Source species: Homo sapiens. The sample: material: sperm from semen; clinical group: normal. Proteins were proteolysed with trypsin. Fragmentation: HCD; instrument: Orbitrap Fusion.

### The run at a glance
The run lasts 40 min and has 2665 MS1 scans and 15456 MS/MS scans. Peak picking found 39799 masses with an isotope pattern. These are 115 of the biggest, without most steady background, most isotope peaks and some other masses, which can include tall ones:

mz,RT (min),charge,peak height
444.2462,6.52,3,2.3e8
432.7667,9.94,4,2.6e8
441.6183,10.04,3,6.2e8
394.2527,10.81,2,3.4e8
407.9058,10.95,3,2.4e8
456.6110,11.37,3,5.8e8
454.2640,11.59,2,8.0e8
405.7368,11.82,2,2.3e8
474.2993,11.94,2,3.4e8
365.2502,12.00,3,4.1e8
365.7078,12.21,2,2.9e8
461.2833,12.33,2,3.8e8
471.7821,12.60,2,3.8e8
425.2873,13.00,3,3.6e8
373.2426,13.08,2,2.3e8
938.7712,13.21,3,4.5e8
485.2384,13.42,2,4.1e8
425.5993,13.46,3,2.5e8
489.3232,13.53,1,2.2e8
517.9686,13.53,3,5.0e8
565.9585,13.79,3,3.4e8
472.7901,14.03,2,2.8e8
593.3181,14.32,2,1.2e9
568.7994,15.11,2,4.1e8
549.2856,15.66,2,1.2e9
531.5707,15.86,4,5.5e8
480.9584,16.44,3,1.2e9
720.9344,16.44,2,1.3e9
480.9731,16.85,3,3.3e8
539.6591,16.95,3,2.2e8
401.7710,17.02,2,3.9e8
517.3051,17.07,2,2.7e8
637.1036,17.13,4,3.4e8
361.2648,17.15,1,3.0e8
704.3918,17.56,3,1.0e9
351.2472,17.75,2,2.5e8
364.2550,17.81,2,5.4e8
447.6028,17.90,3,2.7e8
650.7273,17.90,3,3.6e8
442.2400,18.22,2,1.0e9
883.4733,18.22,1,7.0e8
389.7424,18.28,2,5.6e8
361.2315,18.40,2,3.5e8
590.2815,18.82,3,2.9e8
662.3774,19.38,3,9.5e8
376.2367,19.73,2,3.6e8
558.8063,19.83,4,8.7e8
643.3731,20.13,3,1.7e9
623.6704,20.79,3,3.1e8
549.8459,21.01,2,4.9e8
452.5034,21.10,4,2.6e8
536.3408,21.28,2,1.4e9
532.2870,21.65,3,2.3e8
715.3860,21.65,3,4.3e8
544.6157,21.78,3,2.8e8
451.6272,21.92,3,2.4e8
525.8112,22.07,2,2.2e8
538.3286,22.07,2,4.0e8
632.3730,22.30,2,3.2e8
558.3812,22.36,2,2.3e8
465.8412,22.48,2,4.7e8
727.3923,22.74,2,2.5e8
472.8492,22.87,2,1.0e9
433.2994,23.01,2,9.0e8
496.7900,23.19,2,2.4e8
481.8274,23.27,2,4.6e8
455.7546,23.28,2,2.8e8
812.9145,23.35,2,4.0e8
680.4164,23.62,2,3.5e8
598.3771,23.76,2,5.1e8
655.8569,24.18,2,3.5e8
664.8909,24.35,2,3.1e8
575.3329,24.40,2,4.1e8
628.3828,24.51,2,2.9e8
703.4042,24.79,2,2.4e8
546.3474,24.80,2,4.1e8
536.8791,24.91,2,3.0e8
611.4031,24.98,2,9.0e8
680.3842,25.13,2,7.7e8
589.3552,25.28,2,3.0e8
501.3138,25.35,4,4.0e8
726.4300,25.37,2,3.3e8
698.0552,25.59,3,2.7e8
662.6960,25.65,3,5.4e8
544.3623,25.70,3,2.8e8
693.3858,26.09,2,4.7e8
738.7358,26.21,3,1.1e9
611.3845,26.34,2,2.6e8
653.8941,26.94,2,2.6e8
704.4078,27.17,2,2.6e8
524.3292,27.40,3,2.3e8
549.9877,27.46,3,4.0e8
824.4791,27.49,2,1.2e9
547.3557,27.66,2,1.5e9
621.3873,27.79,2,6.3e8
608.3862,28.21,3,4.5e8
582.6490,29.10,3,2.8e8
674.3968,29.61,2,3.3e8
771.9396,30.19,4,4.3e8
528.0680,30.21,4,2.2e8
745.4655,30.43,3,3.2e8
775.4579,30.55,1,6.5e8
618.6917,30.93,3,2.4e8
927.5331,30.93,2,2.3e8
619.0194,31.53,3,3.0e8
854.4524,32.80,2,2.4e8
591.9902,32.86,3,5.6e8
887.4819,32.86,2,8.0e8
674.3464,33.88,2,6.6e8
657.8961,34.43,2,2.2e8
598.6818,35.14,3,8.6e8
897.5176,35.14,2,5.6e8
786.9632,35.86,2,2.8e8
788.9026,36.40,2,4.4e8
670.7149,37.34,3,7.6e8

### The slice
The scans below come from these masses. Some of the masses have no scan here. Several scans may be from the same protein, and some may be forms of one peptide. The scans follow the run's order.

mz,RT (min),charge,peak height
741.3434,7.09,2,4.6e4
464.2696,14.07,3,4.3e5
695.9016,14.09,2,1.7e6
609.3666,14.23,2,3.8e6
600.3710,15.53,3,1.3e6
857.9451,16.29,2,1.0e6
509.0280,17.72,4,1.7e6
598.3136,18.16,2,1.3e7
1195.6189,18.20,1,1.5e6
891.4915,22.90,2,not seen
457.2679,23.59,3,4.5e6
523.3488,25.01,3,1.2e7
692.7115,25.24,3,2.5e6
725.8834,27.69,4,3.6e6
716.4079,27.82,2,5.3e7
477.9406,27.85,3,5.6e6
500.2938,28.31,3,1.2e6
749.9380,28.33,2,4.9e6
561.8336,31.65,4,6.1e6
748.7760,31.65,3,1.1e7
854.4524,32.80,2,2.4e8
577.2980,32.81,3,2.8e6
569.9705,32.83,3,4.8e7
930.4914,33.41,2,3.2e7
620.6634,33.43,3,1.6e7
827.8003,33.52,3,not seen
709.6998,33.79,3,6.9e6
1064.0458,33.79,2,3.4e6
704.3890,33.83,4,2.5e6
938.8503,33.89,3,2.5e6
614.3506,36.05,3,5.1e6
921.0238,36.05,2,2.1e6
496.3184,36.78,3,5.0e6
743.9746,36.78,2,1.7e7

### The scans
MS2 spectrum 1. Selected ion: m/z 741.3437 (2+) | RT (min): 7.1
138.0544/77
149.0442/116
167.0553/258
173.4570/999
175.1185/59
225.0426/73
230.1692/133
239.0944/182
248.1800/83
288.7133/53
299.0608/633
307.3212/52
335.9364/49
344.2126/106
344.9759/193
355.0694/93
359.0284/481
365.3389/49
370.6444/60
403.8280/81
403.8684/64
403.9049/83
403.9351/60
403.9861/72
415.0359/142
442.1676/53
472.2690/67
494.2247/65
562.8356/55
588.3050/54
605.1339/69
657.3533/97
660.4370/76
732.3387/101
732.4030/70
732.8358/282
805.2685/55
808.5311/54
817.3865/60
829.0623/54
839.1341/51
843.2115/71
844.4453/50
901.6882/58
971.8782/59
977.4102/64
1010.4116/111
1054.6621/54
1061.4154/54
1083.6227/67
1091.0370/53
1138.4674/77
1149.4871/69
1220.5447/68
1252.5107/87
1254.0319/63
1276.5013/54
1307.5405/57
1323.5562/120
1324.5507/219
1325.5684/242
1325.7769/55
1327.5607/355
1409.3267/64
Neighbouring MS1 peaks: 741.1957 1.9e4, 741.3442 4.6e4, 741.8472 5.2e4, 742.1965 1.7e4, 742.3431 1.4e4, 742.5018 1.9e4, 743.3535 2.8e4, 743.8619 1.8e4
Peak identities:
- y1, 175.1185
- cleaved tag, 230.1692
- b1, 344.2126
- b2, 472.2690
- b4, 657.3533
- parent-H2O^2, 732.3387
- parent-NH3^2, 732.8358
- b5, 817.3865
- b6, 977.4102
- y9, 1010.4116
- b7-NH3, 1061.4154
- y10, 1138.4674
- b8, 1149.4871
- b9, 1220.5447
Hits:
1. [TMT6plex]-NQGQC[Carbamidomethyl]C[Carbamidomethyl]TAASR, probability 90%
From: Retinaldehyde dehydrogenase 3 (ALDH1A3, P47895)

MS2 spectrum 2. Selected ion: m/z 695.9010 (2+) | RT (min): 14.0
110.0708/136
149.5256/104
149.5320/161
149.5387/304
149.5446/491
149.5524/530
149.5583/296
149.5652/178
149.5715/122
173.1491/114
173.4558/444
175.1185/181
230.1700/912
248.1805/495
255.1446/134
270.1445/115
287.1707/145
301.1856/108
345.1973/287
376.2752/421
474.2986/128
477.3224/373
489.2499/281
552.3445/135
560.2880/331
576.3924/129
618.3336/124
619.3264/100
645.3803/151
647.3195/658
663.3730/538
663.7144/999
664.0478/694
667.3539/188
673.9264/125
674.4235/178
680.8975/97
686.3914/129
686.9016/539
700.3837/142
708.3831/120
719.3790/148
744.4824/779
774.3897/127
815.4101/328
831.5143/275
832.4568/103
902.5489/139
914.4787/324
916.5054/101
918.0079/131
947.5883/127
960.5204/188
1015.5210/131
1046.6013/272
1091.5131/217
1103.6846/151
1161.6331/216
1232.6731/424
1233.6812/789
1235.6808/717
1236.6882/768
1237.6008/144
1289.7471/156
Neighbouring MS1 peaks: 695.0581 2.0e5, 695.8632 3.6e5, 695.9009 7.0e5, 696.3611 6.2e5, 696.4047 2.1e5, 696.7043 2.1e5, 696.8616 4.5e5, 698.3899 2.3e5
Peak identities:
- cleaved tag, 230.1700
- b1, 345.1973
- y1, 376.2752
- y2, 477.3224
- b3, 489.2499
- b4, 560.2880
- y3, 576.3924
- a5, 619.3264
- b5, 647.3195
- parent-H2O^2, 686.9016
- y5, 744.4824
- b7, 815.4101
- y6, 831.5143
- y7, 902.5489
- b8, 914.4787
- b9, 1015.5210
- y9, 1046.6013
Hits:
1. [TMT6plex]-DGSASPAVTK[TMT6plex], probability 99%
From: Intermembrane lipid transfer protein VPS13A (VPS13A, Q96RL7)

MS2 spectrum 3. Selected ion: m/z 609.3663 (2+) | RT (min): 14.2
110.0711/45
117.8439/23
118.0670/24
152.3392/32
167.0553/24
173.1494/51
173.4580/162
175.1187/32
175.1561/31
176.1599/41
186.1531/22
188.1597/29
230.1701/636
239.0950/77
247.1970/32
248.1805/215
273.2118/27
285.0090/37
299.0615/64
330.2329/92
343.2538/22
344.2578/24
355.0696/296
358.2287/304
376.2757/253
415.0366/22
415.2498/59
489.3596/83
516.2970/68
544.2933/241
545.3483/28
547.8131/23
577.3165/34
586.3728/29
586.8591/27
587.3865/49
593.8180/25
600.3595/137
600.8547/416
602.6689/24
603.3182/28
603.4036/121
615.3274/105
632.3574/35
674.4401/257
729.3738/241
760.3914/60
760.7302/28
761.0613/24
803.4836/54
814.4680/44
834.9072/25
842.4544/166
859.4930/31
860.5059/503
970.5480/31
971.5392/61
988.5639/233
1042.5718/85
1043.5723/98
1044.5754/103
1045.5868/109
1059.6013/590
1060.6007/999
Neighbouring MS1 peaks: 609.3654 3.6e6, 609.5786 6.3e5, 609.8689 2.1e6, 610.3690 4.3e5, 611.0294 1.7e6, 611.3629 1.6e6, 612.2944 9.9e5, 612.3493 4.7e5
Peak identities:
- cleaved tag, 230.1701
- a1, 330.2329
- b1, 358.2287
- y1, 376.2757
- b2, 415.2498
- y2, 489.3596
- a3, 516.2970
- b3, 544.2933
- y3-NH3, 586.3728
- parent-H2O^2, 600.3595
- parent-NH3^2, 600.8547
- y3, 603.4036
- b4, 615.3274
- y4, 674.4401
- b5, 729.3738
- y5, 803.4836
- a6, 814.4680
- b6, 842.4544
- y6, 860.5059
Hits:
1. [TMT6plex]-QGEANLK[TMT6plex], probability 99%
From: Intermembrane lipid transfer protein VPS13A (VPS13A, Q96RL7)

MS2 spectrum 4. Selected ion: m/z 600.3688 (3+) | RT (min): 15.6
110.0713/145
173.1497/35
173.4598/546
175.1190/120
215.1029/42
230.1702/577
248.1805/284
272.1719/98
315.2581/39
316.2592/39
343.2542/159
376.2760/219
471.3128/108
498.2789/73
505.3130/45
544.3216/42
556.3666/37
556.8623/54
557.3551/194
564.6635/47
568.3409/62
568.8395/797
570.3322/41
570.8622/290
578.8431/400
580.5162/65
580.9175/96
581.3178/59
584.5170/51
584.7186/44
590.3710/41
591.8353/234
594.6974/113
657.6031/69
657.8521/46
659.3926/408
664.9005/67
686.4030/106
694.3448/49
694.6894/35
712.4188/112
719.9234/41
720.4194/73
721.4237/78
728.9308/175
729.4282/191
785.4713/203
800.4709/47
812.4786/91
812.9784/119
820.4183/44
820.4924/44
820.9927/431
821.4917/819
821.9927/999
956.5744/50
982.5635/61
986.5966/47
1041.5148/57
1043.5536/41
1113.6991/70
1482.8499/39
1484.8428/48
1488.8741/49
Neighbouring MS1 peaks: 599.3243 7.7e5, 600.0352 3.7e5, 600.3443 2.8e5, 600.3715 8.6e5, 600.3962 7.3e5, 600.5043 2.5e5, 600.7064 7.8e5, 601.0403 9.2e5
Peak identities:
- cleaved tag, 230.1702
- a1, 315.2581
- b1, 343.2542
- y1, 376.2760
- b2, 471.3128
- y2, 505.3130
- y6^2, 557.3551
- b6^2, 570.8622
- parent-NH3^3, 594.6974
- y4, 659.3926
- y8^2, 664.9005
- b4, 686.4030
- b9^2, 712.4188
- y9-H2O^2, 719.9234
- y9-NH3^2, 720.4194
- y9^2, 728.9308
- y9^2 iso1, 729.4282
- y6, 1113.6991
Hits:
1. [TMT6plex]-LQQSPK[TMT6plex]PGEK[TMT6plex], probability 95%
From: TRAF3-interacting protein 1 (TRAF3IP1, Q8TDR0)

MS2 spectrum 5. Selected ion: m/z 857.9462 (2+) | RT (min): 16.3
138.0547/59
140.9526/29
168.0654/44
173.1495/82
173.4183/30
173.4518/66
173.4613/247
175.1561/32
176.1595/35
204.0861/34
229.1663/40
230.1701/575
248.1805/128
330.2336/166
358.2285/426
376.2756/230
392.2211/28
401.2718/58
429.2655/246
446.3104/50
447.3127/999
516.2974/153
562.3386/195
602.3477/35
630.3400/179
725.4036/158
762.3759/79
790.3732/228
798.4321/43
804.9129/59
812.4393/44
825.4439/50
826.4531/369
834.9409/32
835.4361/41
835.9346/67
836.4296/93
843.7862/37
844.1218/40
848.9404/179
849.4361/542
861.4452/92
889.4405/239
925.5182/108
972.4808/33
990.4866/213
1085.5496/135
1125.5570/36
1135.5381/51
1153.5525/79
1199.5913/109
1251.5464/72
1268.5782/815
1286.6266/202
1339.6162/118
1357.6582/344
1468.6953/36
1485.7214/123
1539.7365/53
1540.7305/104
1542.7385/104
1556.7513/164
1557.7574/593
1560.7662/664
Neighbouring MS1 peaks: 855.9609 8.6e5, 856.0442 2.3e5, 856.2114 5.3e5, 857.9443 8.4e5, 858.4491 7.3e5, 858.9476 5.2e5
Peak identities:
- cleaved tag, 230.1701
- a1, 330.2336
- b1, 358.2285
- y1, 376.2756
- a2, 401.2718
- b2, 429.2655
- y2, 447.3127
- b3, 516.2974
- y3, 562.3386
- a4, 602.3477
- b4, 630.3400
- y4, 725.4036
- a5, 762.3759
- b5, 790.3732
- y5, 826.4531
- parent-H2O^2, 848.9404
- parent-NH3^2, 849.4361
- a6, 861.4452
- b6, 889.4405
- y6, 925.5182
- b7-H2O, 972.4808
- b7, 990.4866
- y7, 1085.5496
- a8, 1125.5570
- b8-H2O, 1135.5381
- b8, 1153.5525
- y8, 1199.5913
- b9-NH3, 1251.5464
- b9, 1268.5782
- y9, 1286.6266
- b10, 1339.6162
- y10, 1357.6582
Hits:
1. [TMT6plex]-QASNC[Carbamidomethyl]VTYDAK[TMT6plex], probability 99%
From: Spermatogenesis-associated protein 7 (SPATA7, Q9P0W8)

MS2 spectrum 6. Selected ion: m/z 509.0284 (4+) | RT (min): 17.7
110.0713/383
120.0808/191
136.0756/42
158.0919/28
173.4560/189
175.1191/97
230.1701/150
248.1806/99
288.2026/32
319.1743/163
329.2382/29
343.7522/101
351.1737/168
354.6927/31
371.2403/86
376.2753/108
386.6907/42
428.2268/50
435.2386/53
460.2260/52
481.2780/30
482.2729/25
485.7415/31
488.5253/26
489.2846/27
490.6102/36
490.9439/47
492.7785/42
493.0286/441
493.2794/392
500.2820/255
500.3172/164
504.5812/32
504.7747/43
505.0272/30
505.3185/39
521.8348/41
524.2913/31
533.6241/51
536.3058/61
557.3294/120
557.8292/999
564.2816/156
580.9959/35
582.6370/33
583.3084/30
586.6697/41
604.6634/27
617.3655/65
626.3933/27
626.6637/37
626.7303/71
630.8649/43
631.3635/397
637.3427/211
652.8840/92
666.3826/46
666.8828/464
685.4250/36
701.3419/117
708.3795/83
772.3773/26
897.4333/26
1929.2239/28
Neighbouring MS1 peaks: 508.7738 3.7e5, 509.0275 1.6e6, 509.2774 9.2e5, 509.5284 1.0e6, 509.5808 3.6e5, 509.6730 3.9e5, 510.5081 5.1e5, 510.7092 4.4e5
Peak identities:
- immonium H, 110.0713
- immonium F, 120.0808
- y1-NH3, 158.0919
- y1, 175.1191
- cleaved tag, 230.1701
- y2, 288.2026
- y5-CH4SO^2, 319.1743
- b1, 329.2382
- b2^2, 343.7522
- y5^2, 351.1737
- y6-CH4SO^2, 354.6927
- y3-CH4SO, 371.2403
- y6^2, 386.6907
- y7-CH4SO^2, 428.2268
- y3, 435.2386
- y7^2, 460.2260
- b9^3, 490.6102
- b9^3 iso1, 490.9439
- parent-CH4SO^4, 493.0286
- parent-CH4SO^4 iso1, 493.2794
- y4-CH4SO, 500.2820
- b5^2, 500.3172
- parent-NH3^4, 504.7747
- parent-NH3^4 iso1, 505.0272
- b10^3, 533.6241
- b6^2, 557.8292
- y4, 564.2816
- b11^3, 582.6370
- b7^2, 631.3635
- y5-CH4SO, 637.3427
- b8^2, 666.8828
- y5, 701.3419
- y6-CH4SO, 708.3795
- y6, 772.3773
Hits:
1. [TMT6plex]-VK[TMT6plex]PTDDFAHEM[Oxidation]IR, probability 99%
From: Kinesin-like protein KIF9 (KIF9, Q9HAQ2)

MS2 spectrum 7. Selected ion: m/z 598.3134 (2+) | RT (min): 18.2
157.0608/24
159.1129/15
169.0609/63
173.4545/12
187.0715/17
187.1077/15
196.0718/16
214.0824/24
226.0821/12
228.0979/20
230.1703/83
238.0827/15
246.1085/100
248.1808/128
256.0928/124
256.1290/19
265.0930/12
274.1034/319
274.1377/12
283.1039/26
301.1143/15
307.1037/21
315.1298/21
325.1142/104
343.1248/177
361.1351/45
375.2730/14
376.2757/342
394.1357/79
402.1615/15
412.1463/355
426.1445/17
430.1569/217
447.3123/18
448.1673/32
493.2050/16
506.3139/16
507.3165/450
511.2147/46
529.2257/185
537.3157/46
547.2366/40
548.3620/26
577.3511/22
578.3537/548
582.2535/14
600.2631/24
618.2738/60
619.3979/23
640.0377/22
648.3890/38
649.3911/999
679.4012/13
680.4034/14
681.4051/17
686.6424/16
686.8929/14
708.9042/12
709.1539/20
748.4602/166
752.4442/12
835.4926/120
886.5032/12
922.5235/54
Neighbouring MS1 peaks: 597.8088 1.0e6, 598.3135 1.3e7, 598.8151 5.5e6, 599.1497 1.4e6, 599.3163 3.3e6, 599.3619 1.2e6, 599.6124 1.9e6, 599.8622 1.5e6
Peak identities:
- int(SV-CO), 159.1129
- b2-H2O, 169.0609
- b2, 187.0715
- int(SV), 187.1077
- cleaved tag, 230.1703
- a3, 246.1085
- b3-H2O, 256.0928
- int(SSV-H2O), 256.1290
- b3, 274.1034
- int(SSV), 274.1377
- b4-H2O, 343.1248
- b4, 361.1351
- y1, 376.2757
- b5-H2O, 430.1569
- b5, 448.1673
- y2, 507.3165
- b6-H2O, 529.2257
- b6, 547.2366
- y3, 578.3537
- b7-H2O, 600.2631
- b7, 618.2738
- y4, 649.3911
- y5, 748.4602
- y6, 835.4926
- y7, 922.5235
Hits:
1. [Acetyl]-SGSSSVAAMK[TMT6plex], probability 99%
From: Guanine nucleotide-binding protein G(I)/G(S)/G(O) subunit gamma-5 (GNG5, P63218)

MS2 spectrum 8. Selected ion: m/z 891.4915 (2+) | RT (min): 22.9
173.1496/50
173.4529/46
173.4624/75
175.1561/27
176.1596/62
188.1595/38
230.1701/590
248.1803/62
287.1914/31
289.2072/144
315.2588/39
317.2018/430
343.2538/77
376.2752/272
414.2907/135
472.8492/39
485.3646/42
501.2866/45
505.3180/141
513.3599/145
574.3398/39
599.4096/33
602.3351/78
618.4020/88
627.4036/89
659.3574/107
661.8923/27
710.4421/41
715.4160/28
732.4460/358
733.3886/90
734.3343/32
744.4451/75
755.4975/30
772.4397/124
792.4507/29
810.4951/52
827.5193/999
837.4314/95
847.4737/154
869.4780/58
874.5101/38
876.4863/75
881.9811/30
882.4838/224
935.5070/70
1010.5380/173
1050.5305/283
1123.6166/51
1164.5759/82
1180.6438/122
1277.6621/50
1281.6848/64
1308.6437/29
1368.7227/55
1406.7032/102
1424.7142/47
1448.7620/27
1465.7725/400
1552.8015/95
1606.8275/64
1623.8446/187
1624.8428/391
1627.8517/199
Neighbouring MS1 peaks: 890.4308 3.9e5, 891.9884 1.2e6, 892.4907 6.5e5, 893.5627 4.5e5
Peak identities:
- cleaved tag, 230.1701
- a1, 289.2072
- b1, 317.2018
- y1, 376.2752
- b3, 501.2866
- y2, 505.3180
- a4, 574.3398
- b4, 602.3351
- y3, 618.4020
- b5, 659.3574
- y4-NH3, 715.4160
- y4, 732.4460
- y11^2, 733.3886
- a6, 744.4451
- b6, 772.4397
- y5, 847.4737
- parent-H2O^2, 882.4838
- b7, 935.5070
- y6, 1010.5380
- b8, 1050.5305
- y7, 1123.6166
- b9, 1164.5759
- y8, 1180.6438
- b10, 1277.6621
- y9, 1281.6848
- y10, 1368.7227
- b11, 1406.7032
- y11-NH3, 1448.7620
- y11, 1465.7725
Hits:
1. [TMT6plex]-SPSTGLYDNLEK[TMT6plex], probability 99%
From: NAD-dependent protein deacetylase sirtuin-2 (SIRT2, Q8IXJ6)

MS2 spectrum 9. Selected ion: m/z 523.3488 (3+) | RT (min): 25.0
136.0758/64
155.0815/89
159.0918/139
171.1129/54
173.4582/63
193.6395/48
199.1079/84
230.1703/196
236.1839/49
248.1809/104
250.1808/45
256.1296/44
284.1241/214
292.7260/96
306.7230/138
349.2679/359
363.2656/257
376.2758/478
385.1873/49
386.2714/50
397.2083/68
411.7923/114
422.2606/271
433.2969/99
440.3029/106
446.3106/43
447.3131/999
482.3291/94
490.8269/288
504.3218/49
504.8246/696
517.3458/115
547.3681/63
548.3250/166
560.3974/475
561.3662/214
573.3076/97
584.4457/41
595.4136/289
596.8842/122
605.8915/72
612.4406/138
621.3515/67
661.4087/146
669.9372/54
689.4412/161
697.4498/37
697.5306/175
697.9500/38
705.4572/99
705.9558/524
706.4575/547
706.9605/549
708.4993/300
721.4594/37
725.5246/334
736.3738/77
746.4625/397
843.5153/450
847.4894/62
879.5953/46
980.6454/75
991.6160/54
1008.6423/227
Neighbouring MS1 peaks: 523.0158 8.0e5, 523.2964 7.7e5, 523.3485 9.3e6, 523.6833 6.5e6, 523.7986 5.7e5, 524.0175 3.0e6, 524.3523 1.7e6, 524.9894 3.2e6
Peak identities:
- cleaved tag, 230.1703
- y1, 376.2758
- y2, 447.3131
- b4^2, 504.8246
- parent-H2O^3, 517.3458
- y3, 560.3974
- b5^2, 561.3662
- b6^2, 596.8842
- y4, 697.4498
- a4, 980.6454
- b4-NH3, 991.6160
- b4, 1008.6423
Hits:
1. [TMT6plex]-QRK[TMT6plex]HLAK[TMT6plex], probability 85%
From: Rho GTPase-activating protein 44 (ARHGAP44, Q17R89)

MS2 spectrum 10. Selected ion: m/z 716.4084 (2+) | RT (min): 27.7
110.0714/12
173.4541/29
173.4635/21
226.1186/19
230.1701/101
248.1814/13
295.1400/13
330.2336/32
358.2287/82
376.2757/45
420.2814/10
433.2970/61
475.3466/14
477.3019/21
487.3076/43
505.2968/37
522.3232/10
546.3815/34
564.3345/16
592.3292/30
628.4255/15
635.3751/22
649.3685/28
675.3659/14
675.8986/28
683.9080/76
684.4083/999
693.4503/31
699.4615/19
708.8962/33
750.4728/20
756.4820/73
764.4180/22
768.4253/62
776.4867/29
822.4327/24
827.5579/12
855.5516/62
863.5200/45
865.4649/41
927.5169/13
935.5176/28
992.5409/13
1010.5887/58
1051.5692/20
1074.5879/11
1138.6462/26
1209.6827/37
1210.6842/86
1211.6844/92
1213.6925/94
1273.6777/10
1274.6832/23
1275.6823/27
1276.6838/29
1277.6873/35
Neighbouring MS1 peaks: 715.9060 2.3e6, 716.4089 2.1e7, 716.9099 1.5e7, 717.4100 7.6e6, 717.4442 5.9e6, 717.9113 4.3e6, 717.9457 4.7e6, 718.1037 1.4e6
Peak identities:
- cleaved tag, 230.1701
- a1, 330.2336
- b1, 358.2287
- y1, 376.2757
- y2, 433.2970
- a2, 477.3019
- b2, 505.2968
- y3, 546.3815
- a3, 564.3345
- b3, 592.3292
- b4-CH4SO, 675.3659
- parent-CH4SO^2, 684.4083
- y4, 693.4503
- y5-CH4SO, 776.4867
- b5-CH4SO, 822.4327
- y6-CH4SO, 863.5200
- y6, 927.5169
- b6-CH4SO, 935.5176
- b7-CH4SO, 992.5409
- y7-CH4SO, 1010.5887
- y7, 1074.5879
Hits:
1. [TMT6plex]-QFSM[Oxidation]FLGK[TMT6plex], probability 90%
From: Glutathione S-transferase Mu 3 (GSTM3, P21266)

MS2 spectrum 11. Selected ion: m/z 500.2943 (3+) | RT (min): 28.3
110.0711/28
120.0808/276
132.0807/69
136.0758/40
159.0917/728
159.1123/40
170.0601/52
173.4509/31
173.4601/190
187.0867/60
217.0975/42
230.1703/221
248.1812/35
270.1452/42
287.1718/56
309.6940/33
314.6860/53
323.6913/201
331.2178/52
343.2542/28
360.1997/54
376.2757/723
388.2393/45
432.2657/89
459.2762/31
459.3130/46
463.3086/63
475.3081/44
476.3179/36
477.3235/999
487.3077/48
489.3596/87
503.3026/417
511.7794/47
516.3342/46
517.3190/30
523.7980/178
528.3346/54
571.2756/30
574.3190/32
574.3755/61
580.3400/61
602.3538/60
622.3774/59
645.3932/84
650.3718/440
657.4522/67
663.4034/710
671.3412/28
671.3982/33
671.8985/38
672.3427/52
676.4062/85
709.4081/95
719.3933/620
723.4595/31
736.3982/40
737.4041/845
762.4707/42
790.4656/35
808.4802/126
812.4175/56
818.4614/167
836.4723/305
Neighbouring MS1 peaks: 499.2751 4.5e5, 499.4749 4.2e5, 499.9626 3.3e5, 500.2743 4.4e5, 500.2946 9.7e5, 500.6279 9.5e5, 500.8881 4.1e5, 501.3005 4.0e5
Peak identities:
- immonium F, 120.0808
- immonium W, 159.0917
- cleaved tag, 230.1703
- y3-NH3^2, 323.6913
- b1, 331.2178
- y1, 376.2757
- b2, 432.2657
- y2-H2O, 459.3130
- a3, 475.3081
- y2, 477.3235
- b3, 503.3026
- a4, 622.3774
- y3-H2O, 645.3932
- b4, 650.3718
- y3, 663.4034
- a5, 709.4081
- b5-H2O, 719.3933
- b5, 737.4041
- y4, 762.4707
- a6, 808.4802
- b6-H2O, 818.4614
- b6, 836.4723
Hits:
1. [TMT6plex]-TTAFSVWTK[TMT6plex], probability 99%
From: Endosome/lysosome-associated apoptosis and autophagy regulator 1 (ELAPOR1, Q6UXG2)

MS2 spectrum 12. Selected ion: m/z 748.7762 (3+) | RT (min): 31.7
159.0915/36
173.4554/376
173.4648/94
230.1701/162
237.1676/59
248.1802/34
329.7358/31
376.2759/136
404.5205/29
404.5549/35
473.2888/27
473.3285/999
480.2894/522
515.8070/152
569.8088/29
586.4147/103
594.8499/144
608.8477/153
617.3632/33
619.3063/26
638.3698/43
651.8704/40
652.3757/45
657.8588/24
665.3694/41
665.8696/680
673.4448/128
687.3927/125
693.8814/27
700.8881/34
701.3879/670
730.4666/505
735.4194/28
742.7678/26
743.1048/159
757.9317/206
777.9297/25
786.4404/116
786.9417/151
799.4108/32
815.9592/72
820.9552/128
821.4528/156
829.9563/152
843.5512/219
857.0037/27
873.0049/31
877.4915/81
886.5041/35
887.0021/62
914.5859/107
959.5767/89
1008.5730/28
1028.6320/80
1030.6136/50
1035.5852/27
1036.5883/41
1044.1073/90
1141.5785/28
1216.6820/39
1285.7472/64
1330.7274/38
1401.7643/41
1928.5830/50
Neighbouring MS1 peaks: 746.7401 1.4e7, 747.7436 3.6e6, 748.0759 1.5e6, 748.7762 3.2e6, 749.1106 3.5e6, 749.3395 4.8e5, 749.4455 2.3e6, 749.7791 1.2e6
Peak identities:
- immonium W, 159.0915
- cleaved tag, 230.1701
- y2^2, 237.1676
- b2^2, 329.7358
- y1, 376.2759
- y2, 473.3285
- b4^2, 480.2894
- b5^2, 515.8070
- y3, 586.4147
- b6^2, 608.8477
- b7^2, 665.8696
- y4, 673.4448
- y11^2, 700.8881
- b8^2, 701.3879
- y5, 730.4666
- parent-H2O^3, 742.7678
- parent-NH3^3, 743.1048
- b9^2, 757.9317
- b10-NH3^2, 777.9297
- b10^2, 786.4404
- b10^2 iso1, 786.9417
- b11-H2O^2, 820.9552
- b11-H2O^2 iso1, 821.4528
- b11^2, 829.9563
- y6, 843.5512
- b12-H2O^2, 877.4915
- b12^2, 886.5041
- b12^2 iso1, 887.0021
- y7, 914.5859
- b4, 959.5767
- y8, 1028.6320
- b5, 1030.6136
- b6, 1216.6820
- y10, 1285.7472
- b7, 1330.7274
- b8, 1401.7643
Hits:
1. [TMT6plex]-AK[TMT6plex]WDAWNALGSLPK[TMT6plex], probability 99%
From: Enoyl-CoA delta isomerase 2 (ECI2, O75521)

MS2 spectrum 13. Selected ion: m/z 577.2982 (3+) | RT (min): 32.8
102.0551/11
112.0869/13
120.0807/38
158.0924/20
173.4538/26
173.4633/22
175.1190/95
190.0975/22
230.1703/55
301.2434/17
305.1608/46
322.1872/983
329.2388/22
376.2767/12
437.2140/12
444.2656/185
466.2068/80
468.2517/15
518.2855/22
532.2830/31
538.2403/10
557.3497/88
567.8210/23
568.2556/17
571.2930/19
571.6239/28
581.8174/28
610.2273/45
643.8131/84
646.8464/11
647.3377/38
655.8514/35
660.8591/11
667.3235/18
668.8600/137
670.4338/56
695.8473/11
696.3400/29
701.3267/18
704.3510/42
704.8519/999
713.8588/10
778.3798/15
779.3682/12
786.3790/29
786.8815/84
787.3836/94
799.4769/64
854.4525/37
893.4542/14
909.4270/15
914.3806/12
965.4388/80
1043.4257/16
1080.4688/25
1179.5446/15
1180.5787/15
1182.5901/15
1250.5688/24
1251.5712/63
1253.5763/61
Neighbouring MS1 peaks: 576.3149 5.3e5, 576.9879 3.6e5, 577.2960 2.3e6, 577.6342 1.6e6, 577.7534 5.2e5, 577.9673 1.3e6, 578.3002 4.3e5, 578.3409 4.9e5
Peak identities:
- immonium R-NH3, 112.0869
- immonium F, 120.0807
- y1-NH3, 158.0924
- y1, 175.1190
- cleaved tag, 230.1703
- a1, 301.2434
- y2-NH3, 305.1608
- y2, 322.1872
- b1, 329.2388
- y3, 437.2140
- b2, 444.2656
- b3, 557.3497
- y4, 568.2556
- parent-H2O^3, 571.2930
- parent-NH3^3, 571.6239
- y10^2, 643.8131
- y5, 667.3235
- b4, 670.4338
- y11^2, 701.3267
- y7, 909.4270
- y8-NH3, 1043.4257
Hits:
1. [TMT6plex]-VDIIENQVMDFR plus a sodium ion in place of a proton (+21.982 Da), site not determined, probability 90%
From: Glutathione S-transferase Mu 3 (GSTM3, P21266)

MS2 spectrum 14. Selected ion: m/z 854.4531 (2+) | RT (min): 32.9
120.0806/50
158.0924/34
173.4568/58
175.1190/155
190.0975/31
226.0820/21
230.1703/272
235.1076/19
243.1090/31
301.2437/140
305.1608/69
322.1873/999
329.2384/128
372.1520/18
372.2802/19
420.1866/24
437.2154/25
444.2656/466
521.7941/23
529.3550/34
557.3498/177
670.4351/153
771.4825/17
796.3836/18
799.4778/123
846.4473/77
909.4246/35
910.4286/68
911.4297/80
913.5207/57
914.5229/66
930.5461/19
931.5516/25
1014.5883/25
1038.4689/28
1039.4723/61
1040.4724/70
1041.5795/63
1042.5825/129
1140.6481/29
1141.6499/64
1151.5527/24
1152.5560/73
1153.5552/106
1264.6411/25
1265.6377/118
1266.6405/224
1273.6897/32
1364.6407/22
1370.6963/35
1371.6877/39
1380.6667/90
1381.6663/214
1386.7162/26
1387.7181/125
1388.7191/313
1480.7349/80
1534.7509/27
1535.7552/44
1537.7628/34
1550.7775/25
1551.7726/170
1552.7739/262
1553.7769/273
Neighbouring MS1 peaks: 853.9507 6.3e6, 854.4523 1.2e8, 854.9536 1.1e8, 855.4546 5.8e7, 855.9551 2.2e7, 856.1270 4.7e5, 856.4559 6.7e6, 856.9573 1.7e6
Against scan 13, the neutral mass is about 21.98 Da lighter. Shared peaks include scan 13's b1, b2, b3, b4, y1, y2, y3 and y7.
Peak identities:
- immonium F, 120.0806
- y1-NH3, 158.0924
- y1, 175.1190
- cleaved tag, 230.1703
- int(NQ), 243.1090
- a1, 301.2437
- y2-NH3, 305.1608
- y2, 322.1873
- b1, 329.2384
- int(ENQ), 372.1520
- y3-NH3, 420.1866
- y3, 437.2154
- b2, 444.2656
- a3, 529.3550
- b3, 557.3498
- b4, 670.4351
- a5, 771.4825
- b5, 799.4778
- y7, 909.4246
- b6, 913.5207
- b6 iso1, 914.5229
- y8, 1038.4689
- b7, 1041.5795
- b8, 1140.6481
- y9, 1151.5527
- y10, 1264.6411
- b10, 1386.7162
Hits:
1. [TMT6plex]-VDIIENQVMDFR, probability 99%
From: Glutathione S-transferase Mu 3 (GSTM3, P21266)

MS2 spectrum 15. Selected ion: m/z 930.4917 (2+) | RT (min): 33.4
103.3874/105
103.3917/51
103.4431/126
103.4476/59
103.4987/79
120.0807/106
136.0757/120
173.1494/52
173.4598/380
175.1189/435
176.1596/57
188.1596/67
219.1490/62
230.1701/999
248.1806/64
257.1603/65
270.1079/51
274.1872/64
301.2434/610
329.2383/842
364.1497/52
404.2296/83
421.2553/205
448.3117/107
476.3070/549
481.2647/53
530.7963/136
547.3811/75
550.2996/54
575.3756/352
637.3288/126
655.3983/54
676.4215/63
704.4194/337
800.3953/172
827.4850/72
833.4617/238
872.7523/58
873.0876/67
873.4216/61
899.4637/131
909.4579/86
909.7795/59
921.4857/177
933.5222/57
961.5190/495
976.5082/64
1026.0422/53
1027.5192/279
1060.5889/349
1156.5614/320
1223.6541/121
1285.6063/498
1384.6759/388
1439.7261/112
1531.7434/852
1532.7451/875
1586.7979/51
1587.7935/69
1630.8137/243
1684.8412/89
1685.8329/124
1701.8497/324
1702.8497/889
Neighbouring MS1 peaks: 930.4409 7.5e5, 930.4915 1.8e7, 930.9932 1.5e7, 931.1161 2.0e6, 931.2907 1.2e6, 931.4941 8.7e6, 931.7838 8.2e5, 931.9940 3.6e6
Peak identities:
- immonium F, 120.0807
- immonium Y, 136.0757
- y1, 175.1189
- cleaved tag, 230.1701
- y2-NH3, 257.1603
- y2, 274.1872
- a1, 301.2434
- b1, 329.2383
- int(SEF), 364.1497
- y3-NH3, 404.2296
- y3, 421.2553
- a2, 448.3117
- b2, 476.3070
- a3, 547.3811
- y4, 550.2996
- b3, 575.3756
- y5, 637.3288
- a4, 676.4215
- b4, 704.4194
- y6, 800.3953
- b5, 833.4617
- y7, 899.4637
- parent-H2O^2, 921.4857
- a6, 933.5222
- b6, 961.5190
- y8, 1027.5192
- b7, 1060.5889
- y9, 1156.5614
- b8, 1223.6541
- y10, 1285.6063
- y11, 1384.6759
- b10, 1439.7261
- y12, 1531.7434
- y12 iso1, 1532.7451
- b11, 1586.7979
- b11 iso1, 1587.7935
Hits:
1. [TMT6plex]-VFVEEQVYSEFVR, probability 99%
From: Retinaldehyde dehydrogenase 3 (ALDH1A3, P47895)

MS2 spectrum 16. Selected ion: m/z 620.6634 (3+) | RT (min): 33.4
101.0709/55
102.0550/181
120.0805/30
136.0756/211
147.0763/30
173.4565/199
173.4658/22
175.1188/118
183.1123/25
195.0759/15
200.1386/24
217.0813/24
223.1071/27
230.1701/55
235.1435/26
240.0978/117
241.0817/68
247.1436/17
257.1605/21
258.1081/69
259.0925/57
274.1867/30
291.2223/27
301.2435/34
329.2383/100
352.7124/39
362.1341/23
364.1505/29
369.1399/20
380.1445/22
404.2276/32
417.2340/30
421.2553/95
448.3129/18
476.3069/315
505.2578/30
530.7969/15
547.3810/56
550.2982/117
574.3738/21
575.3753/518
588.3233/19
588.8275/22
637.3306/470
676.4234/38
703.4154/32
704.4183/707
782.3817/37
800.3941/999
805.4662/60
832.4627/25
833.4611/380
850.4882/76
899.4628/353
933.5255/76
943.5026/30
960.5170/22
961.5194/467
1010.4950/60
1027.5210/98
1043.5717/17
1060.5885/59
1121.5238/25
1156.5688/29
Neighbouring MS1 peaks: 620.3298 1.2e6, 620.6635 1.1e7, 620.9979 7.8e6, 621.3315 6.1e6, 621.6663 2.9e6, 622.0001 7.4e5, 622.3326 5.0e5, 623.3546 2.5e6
Same neutral mass as scan 15, at another charge and at about the same time. Recurring here: scan 15's y2, y3, y4, y5, y6, y7, y8 and y9.
Peak identities:
- immonium Q, 101.0709
- immonium E, 102.0550
- immonium F, 120.0805
- immonium Y, 136.0756
- y1, 175.1188
- int(SE), 217.0813
- cleaved tag, 230.1701
- int(EQ-H2O), 240.0978
- int(EE-H2O), 241.0817
- int(FV), 247.1436
- y2-NH3, 257.1605
- int(EQ), 258.1081
- int(EE), 259.0925
- y2, 274.1867
- a1, 301.2435
- b1, 329.2383
- int(YSE-H2O), 362.1341
- int(SEF), 364.1505
- int(YSE), 380.1445
- y3-NH3, 404.2276
- y3, 421.2553
- a2, 448.3129
- b2, 476.3069
- y8-H2O^2, 505.2578
- a3, 547.3810
- y4, 550.2982
- b3, 575.3753
- y5, 637.3306
- a4, 676.4234
- b4, 704.4183
- y6-H2O, 782.3817
- y6, 800.3941
- a5, 805.4662
- b5, 833.4611
- y7, 899.4628
- a6, 933.5255
- b6-H2O, 943.5026
- b6, 961.5194
- y8-NH3, 1010.4950
- y8, 1027.5210
- b7, 1060.5885
- y9, 1156.5688
Hits:
1. [TMT6plex]-VFVEEQVYSEFVR, probability 99%
From: Retinaldehyde dehydrogenase 3 (ALDH1A3, P47895)

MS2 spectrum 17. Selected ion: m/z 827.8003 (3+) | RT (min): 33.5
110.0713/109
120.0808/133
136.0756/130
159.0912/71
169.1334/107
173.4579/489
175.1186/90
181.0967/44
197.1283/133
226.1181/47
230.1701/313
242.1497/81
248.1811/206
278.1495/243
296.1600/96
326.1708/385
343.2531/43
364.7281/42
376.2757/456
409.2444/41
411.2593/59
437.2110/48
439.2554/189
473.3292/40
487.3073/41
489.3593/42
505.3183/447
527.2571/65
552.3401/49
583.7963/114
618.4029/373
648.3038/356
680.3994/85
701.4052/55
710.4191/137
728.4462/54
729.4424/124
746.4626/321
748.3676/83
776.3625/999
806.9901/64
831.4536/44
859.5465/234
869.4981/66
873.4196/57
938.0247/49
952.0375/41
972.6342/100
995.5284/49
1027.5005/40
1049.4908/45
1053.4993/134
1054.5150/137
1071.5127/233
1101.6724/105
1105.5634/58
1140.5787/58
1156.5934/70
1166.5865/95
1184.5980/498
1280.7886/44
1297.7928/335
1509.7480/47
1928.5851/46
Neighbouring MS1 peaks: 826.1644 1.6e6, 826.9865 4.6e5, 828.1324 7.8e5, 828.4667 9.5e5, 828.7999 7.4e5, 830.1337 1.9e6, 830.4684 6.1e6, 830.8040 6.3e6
Peak identities:
- int(PV-CO), 169.1334
- int(PV), 197.1283
- int(QP), 226.1181
- cleaved tag, 230.1701
- int(LQ), 242.1497
- int(PPT-H2O), 278.1495
- int(PPT), 296.1600
- int(PVE), 326.1708
- y4-H2O^2, 364.7281
- y1, 376.2757
- int(PPTI), 409.2444
- int(TIPV), 411.2593
- int(IPVE), 439.2554
- y2-H2O, 487.3073
- y2, 505.3183
- int(PVEIL), 552.3401
- y3, 618.4029
- b4, 648.3038
- int(PVEILQ), 680.3994
- y4-H2O, 728.4462
- y4, 746.4626
- a5, 748.3676
- b5, 776.3625
- y5, 859.5465
- b6, 873.4196
- y6, 972.6342
- b8-H2O, 1053.4993
- b8, 1071.5127
- y7, 1101.6724
- b9-H2O, 1166.5865
- b9, 1184.5980
- y9, 1297.7928
Hits:
1. [TMT6plex]-ESSDQPPTIPVEILQLEK[TMT6plex], probability 99%
From: Glutathione S-transferase C-terminal domain-containing protein (GSTCD, Q8NEC7)

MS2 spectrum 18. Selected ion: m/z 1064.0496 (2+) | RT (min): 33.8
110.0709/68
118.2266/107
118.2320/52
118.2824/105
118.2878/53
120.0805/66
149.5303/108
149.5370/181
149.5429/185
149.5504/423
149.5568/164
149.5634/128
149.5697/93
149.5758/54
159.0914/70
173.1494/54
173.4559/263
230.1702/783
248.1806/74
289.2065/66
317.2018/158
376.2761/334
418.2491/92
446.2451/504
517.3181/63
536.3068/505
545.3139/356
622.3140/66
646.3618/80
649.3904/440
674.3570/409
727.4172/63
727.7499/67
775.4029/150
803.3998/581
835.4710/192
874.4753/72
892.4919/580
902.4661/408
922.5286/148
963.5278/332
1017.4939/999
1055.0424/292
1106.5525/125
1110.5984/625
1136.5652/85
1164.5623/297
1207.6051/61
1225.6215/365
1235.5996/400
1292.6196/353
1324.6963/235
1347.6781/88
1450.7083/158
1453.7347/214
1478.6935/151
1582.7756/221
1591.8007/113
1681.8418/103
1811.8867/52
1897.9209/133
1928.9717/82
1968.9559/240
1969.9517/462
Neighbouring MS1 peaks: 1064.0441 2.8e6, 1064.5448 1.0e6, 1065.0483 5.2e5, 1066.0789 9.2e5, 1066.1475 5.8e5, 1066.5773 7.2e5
Peak identities:
- immonium F, 120.0805
- immonium W, 159.0914
- cleaved tag, 230.1702
- a1, 289.2065
- b1, 317.2018
- y1, 376.2761
- a2, 418.2491
- b2, 446.2451
- a3, 517.3181
- y2, 536.3068
- b3, 545.3139
- a4, 646.3618
- y3, 649.3904
- b4, 674.3570
- a5, 775.4029
- b5, 803.3998
- y4, 835.4710
- a6, 874.4753
- y5, 892.4919
- b6, 902.4661
- y6, 963.5278
- b7, 1017.4939
- parent-H2O^2, 1055.0424
- y7, 1110.5984
- a8, 1136.5652
- b8, 1164.5623
- y8-H2O, 1207.6051
- y8, 1225.6215
- b9, 1235.5996
- b10, 1292.6196
- y9, 1324.6963
- a11, 1450.7083
- y10, 1453.7347
- b11, 1478.6935
- y11, 1582.7756
- y12, 1681.8418
Hits:
1. [TMT6plex]-SEVEEVDFAGWLC[Carbamidomethyl]K[TMT6plex], probability 99%
From: Dual specificity mitogen-activated protein kinase kinase 2 (MAP2K2, P36507)

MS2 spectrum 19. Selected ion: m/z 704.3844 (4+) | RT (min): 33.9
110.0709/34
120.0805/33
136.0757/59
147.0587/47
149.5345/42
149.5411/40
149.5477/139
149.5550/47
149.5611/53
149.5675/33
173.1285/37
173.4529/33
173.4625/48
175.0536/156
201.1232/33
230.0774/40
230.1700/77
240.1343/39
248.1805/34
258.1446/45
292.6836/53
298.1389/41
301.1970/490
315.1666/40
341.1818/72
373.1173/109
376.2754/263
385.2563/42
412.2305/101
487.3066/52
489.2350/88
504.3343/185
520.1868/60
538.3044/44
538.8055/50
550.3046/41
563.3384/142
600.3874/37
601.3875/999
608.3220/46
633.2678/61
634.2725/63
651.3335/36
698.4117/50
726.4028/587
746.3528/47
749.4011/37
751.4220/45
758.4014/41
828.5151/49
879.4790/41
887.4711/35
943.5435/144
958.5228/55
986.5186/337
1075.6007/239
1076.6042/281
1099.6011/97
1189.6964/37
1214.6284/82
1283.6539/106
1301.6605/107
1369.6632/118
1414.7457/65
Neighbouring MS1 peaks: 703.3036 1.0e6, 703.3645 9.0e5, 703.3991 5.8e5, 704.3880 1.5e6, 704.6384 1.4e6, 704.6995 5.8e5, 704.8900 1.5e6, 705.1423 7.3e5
Peak identities:
- immonium Y, 136.0757
- int(SI-CO), 173.1285
- int(SI), 201.1232
- int(N[Deamidated]GG), 230.0774
- cleaved tag, 230.1700
- int(TGV-H2O), 240.1343
- int(TGV), 258.1446
- y3-NH3^2, 292.6836
- y3^2, 301.1970
- y1, 376.2754
- y2-NH3, 487.3066
- int(PYID), 489.2350
- y2, 504.3343
- b3, 563.3384
- y3, 601.3875
- a4, 698.4117
- b4, 726.4028
- y6, 828.5151
- y7, 943.5435
- a6, 958.5228
- b6, 986.5186
- b7, 1099.6011
- b8, 1214.6284
- b9-H2O, 1283.6539
- b9, 1301.6605
- b10, 1414.7457
Hits:
1. [TMT6plex]-LGYYPYIDSITGVTVN[Deamidated]GGIPQK[TMT6plex], probability 90%
From: Hyaluronidase PH-20 (SPAM1, P38567)

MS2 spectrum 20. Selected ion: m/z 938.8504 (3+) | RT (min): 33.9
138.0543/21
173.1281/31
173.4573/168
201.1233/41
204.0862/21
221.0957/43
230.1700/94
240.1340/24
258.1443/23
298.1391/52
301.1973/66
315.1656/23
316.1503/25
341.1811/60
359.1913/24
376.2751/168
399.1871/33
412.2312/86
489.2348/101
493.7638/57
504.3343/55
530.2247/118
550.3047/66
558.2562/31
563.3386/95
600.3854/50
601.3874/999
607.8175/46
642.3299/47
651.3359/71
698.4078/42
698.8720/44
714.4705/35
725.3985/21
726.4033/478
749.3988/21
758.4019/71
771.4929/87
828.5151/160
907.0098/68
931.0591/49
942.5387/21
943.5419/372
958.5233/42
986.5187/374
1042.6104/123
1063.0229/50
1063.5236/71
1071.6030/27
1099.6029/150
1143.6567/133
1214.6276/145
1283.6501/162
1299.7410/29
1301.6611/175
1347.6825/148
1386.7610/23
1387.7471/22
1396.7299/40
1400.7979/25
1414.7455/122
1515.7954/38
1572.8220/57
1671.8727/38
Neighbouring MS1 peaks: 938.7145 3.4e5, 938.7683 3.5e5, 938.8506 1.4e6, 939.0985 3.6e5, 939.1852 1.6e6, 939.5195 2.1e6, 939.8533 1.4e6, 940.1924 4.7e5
Same neutral mass as scan 19, at another charge and at about the same time. Shared peaks include that scan's b9, b10, y1, y2, y3, y3^2, y6 and y7.
Peak identities:
- int(SI-CO), 173.1281
- int(SI), 201.1233
- cleaved tag, 230.1700
- int(TGV-H2O), 240.1340
- int(TGV), 258.1443
- int(IDS-H2O), 298.1391
- y3^2, 301.1973
- int(IDS), 316.1503
- int(SITG), 359.1913
- y1, 376.2751
- int(PYID), 489.2348
- y2, 504.3343
- b3, 563.3386
- y3, 601.3874
- a4, 698.4078
- y4, 714.4705
- b4, 726.4033
- y5, 771.4929
- y6, 828.5151
- y7, 943.5419
- a6, 958.5233
- b6, 986.5187
- y8, 1042.6104
- a7, 1071.6030
- b7, 1099.6029
- y9, 1143.6567
- b8, 1214.6276
- b9-H2O, 1283.6501
- y11, 1299.7410
- b9, 1301.6611
- b10-H2O, 1396.7299
- y12, 1400.7979
- b10, 1414.7455
- b11, 1515.7954
- b12, 1572.8220
- b13, 1671.8727
Hits:
1. [TMT6plex]-LGYYPYIDSITGVTVN[Deamidated]GGIPQK[TMT6plex], probability 99%
From: Hyaluronidase PH-20 (SPAM1, P38567)

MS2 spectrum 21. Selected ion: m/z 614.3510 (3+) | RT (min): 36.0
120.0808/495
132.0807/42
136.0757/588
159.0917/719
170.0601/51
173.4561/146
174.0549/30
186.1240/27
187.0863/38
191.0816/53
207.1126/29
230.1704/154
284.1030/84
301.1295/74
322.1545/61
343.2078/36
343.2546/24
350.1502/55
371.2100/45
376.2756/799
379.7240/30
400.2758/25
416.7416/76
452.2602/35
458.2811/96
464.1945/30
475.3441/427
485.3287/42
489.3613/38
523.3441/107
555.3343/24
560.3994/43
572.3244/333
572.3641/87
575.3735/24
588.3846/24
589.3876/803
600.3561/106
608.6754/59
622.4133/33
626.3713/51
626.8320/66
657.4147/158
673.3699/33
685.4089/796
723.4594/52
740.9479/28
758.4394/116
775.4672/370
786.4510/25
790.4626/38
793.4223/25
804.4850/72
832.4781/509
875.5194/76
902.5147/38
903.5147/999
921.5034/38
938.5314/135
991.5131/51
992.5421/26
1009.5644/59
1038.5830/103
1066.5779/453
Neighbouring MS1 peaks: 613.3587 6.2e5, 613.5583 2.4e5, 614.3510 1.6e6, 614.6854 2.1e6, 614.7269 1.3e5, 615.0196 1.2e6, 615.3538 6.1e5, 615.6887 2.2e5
Peak identities:
- immonium F, 120.0808
- immonium Y, 136.0757
- immonium W, 159.0917
- cleaved tag, 230.1704
- int(WN), 301.1295
- int(YW-CO), 322.1545
- b1, 343.2546
- int(YW), 350.1502
- y1, 376.2756
- y4-NH3^2, 379.7240
- b2, 458.2811
- int(YWN), 464.1945
- y2, 475.3441
- b3, 572.3244
- y3-NH3, 572.3641
- y3, 589.3876
- parent-NH3^3, 608.6754
- a4, 657.4147
- b4, 685.4089
- y4-NH3, 758.4394
- y4, 775.4672
- a5, 804.4850
- b5, 832.4781
- a6, 875.5194
- b6, 903.5147
- y5-NH3, 921.5034
- y5, 938.5314
- y6-NH3, 992.5421
- y6, 1009.5644
- a7, 1038.5830
- b7, 1066.5779
Hits:
1. [TMT6plex]-LDNLFAYWNVK[TMT6plex], probability 99%
From: Intermembrane lipid transfer protein VPS13A (VPS13A, Q96RL7)

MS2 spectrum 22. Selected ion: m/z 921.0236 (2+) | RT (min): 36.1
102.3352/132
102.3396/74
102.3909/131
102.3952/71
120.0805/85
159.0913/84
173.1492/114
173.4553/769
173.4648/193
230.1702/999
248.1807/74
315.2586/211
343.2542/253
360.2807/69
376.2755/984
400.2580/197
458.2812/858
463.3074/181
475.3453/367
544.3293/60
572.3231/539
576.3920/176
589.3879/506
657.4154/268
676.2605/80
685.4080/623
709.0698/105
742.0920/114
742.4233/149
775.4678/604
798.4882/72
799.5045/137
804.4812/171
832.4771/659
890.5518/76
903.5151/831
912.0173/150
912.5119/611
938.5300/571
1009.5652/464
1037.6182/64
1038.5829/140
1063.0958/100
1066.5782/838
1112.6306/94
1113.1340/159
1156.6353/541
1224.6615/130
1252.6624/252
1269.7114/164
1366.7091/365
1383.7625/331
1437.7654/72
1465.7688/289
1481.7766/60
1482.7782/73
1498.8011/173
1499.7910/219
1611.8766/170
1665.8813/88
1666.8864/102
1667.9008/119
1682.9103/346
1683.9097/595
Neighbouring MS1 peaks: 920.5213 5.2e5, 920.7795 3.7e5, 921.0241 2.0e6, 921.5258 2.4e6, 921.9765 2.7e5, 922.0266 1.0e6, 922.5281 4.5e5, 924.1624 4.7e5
Same neutral mass as scan 21, at another charge and at about the same time. The peaks in common include that scan's b6, b7, y1, y2, y3, y4, y5 and y6.
Peak identities:
- immonium F, 120.0805
- immonium W, 159.0913
- cleaved tag, 230.1702
- a1, 315.2586
- b1, 343.2542
- y1, 376.2755
- b2, 458.2812
- y2, 475.3453
- a3, 544.3293
- b3, 572.3231
- y3, 589.3879
- a4, 657.4154
- b4, 685.4080
- y4, 775.4678
- a5, 804.4812
- b5, 832.4771
- b6, 903.5151
- parent-H2O^2, 912.0173
- parent-NH3^2, 912.5119
- y5, 938.5300
- y6, 1009.5652
- a7, 1038.5829
- b7, 1066.5782
- y7, 1156.6353
- a8, 1224.6615
- b8, 1252.6624
- y8, 1269.7114
- b9, 1366.7091
- y9, 1383.7625
- a10, 1437.7654
- b10, 1465.7688
- y10-NH3, 1481.7766
- y10-NH3 iso1, 1482.7782
- y10, 1498.8011
Hits:
1. [TMT6plex]-LDNLFAYWNVK[TMT6plex], probability 99%
From: Intermembrane lipid transfer protein VPS13A (VPS13A, Q96RL7)

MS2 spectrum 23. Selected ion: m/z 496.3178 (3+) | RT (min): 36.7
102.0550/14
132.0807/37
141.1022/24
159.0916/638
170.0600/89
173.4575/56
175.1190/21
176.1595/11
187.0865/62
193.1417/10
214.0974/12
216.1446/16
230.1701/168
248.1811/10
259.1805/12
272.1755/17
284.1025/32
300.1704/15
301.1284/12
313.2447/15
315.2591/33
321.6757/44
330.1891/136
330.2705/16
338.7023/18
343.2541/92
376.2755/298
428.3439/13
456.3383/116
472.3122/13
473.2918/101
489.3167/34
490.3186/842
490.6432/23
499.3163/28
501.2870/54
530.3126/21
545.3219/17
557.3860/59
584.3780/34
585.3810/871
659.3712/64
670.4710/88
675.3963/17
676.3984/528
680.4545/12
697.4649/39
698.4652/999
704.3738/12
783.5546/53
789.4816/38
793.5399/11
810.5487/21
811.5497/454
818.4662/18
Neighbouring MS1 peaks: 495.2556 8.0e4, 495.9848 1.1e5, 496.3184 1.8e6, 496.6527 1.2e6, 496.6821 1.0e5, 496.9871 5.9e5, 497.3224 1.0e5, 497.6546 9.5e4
Peak identities:
- immonium E, 102.0550
- immonium W, 159.0916
- cleaved tag, 230.1701
- int(LW-CO), 272.1755
- int(LW), 300.1704
- int(WN), 301.1284
- a1, 315.2591
- y3-NH3^2, 330.1891
- y3^2, 338.7023
- b1, 343.2541
- y1, 376.2755
- a2, 428.3439
- b2, 456.3383
- y2-NH3, 473.2918
- y2, 490.3186
- parent-NH3^3, 490.6432
- a3, 557.3860
- b3, 585.3810
- y3-NH3, 659.3712
- a4, 670.4710
- y3, 676.3984
- b4-H2O, 680.4545
- b4, 698.4652
- a5, 783.5546
- y4, 789.4816
- b5-H2O, 793.5399
- b5, 811.5497
Hits:
1. [TMT6plex]-LLELLWNK[TMT6plex], probability 99%
From: COP9 signalosome complex subunit 5 (COPS5, Q92905)

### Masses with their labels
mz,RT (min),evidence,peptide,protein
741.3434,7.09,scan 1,[TMT6plex]-NQGQC[Carbamidomethyl]C[Carbamidomethyl]TAASR,ALDH1A3
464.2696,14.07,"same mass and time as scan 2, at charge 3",[TMT6plex]-DGSASPAVTK[TMT6plex],VPS13A
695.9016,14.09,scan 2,[TMT6plex]-DGSASPAVTK[TMT6plex],VPS13A
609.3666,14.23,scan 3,[TMT6plex]-QGEANLK[TMT6plex],VPS13A
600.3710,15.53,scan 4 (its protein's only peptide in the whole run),[TMT6plex]-LQQSPK[TMT6plex]PGEK[TMT6plex],TRAF3IP1 (rests on one peptide)
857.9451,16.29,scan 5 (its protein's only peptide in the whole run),[TMT6plex]-QASNC[Carbamidomethyl]VTYDAK[TMT6plex],SPATA7 (rests on one peptide)
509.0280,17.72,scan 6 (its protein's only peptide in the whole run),[TMT6plex]-VK[TMT6plex]PTDDFAHEM[Oxidation]IR,KIF9 (rests on one peptide)
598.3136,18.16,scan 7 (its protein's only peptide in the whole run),[Acetyl]-SGSSSVAAMK[TMT6plex],GNG5 (rests on one peptide)
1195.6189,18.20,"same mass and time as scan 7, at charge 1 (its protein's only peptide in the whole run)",[Acetyl]-SGSSSVAAMK[TMT6plex],GNG5 (rests on one peptide)
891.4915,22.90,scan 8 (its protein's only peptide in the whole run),[TMT6plex]-SPSTGLYDNLEK[TMT6plex],SIRT2 (rests on one peptide)
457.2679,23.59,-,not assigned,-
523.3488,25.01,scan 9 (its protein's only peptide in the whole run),[TMT6plex]-QRK[TMT6plex]HLAK[TMT6plex],ARHGAP44 (rests on one peptide)
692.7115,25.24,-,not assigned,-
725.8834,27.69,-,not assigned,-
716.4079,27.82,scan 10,[TMT6plex]-QFSM[Oxidation]FLGK[TMT6plex],GSTM3
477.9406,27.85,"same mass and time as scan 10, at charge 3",[TMT6plex]-QFSM[Oxidation]FLGK[TMT6plex],GSTM3
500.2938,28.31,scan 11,[TMT6plex]-TTAFSVWTK[TMT6plex],ELAPOR1
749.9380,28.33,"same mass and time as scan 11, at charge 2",[TMT6plex]-TTAFSVWTK[TMT6plex],ELAPOR1
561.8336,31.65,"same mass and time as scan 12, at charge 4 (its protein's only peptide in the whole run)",[TMT6plex]-AK[TMT6plex]WDAWNALGSLPK[TMT6plex],ECI2 (rests on one peptide)
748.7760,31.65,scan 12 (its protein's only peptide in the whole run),[TMT6plex]-AK[TMT6plex]WDAWNALGSLPK[TMT6plex],ECI2 (rests on one peptide)
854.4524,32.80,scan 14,[TMT6plex]-VDIIENQVMDFR,GSTM3
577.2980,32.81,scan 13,[TMT6plex]-VDIIENQVMDFR with a sodium ion in place of a proton (+21.982 Da); the site is not settled,GSTM3
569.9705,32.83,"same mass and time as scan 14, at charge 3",[TMT6plex]-VDIIENQVMDFR,GSTM3
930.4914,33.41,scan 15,[TMT6plex]-VFVEEQVYSEFVR,ALDH1A3
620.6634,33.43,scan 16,[TMT6plex]-VFVEEQVYSEFVR,ALDH1A3
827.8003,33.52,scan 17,[TMT6plex]-ESSDQPPTIPVEILQLEK[TMT6plex],GSTCD
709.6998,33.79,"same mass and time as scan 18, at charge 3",[TMT6plex]-SEVEEVDFAGWLC[Carbamidomethyl]K[TMT6plex],MAP2K2
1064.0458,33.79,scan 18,[TMT6plex]-SEVEEVDFAGWLC[Carbamidomethyl]K[TMT6plex],MAP2K2
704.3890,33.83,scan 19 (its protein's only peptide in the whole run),[TMT6plex]-LGYYPYIDSITGVTVN[Deamidated]GGIPQK[TMT6plex],SPAM1 (rests on one peptide)
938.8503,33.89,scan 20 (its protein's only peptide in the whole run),[TMT6plex]-LGYYPYIDSITGVTVN[Deamidated]GGIPQK[TMT6plex],SPAM1 (rests on one peptide)
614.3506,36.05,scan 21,[TMT6plex]-LDNLFAYWNVK[TMT6plex],VPS13A
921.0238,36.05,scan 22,[TMT6plex]-LDNLFAYWNVK[TMT6plex],VPS13A
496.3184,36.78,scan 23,[TMT6plex]-LLELLWNK[TMT6plex],COPS5
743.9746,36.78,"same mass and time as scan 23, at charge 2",[TMT6plex]-LLELLWNK[TMT6plex],COPS5

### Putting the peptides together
- Scans 1, 15 and 16: 2 peptides of Retinaldehyde dehydrogenase 3 (ALDH1A3, P47895). These scans cover residues 309-332 of its 512 residues.
- Scans 2, 3, 21 and 22: 3 peptides of Intermembrane lipid transfer protein VPS13A (VPS13A, Q96RL7). These scans cover residues 209-219, 693-699 and 1344-1353 of its 3174 residues.
- Scans 10, 13 and 14: 2 peptides of Glutathione S-transferase Mu 3 (GSTM3, P21266). These scans cover residues 101-112 and 141-148 of its 225 residues.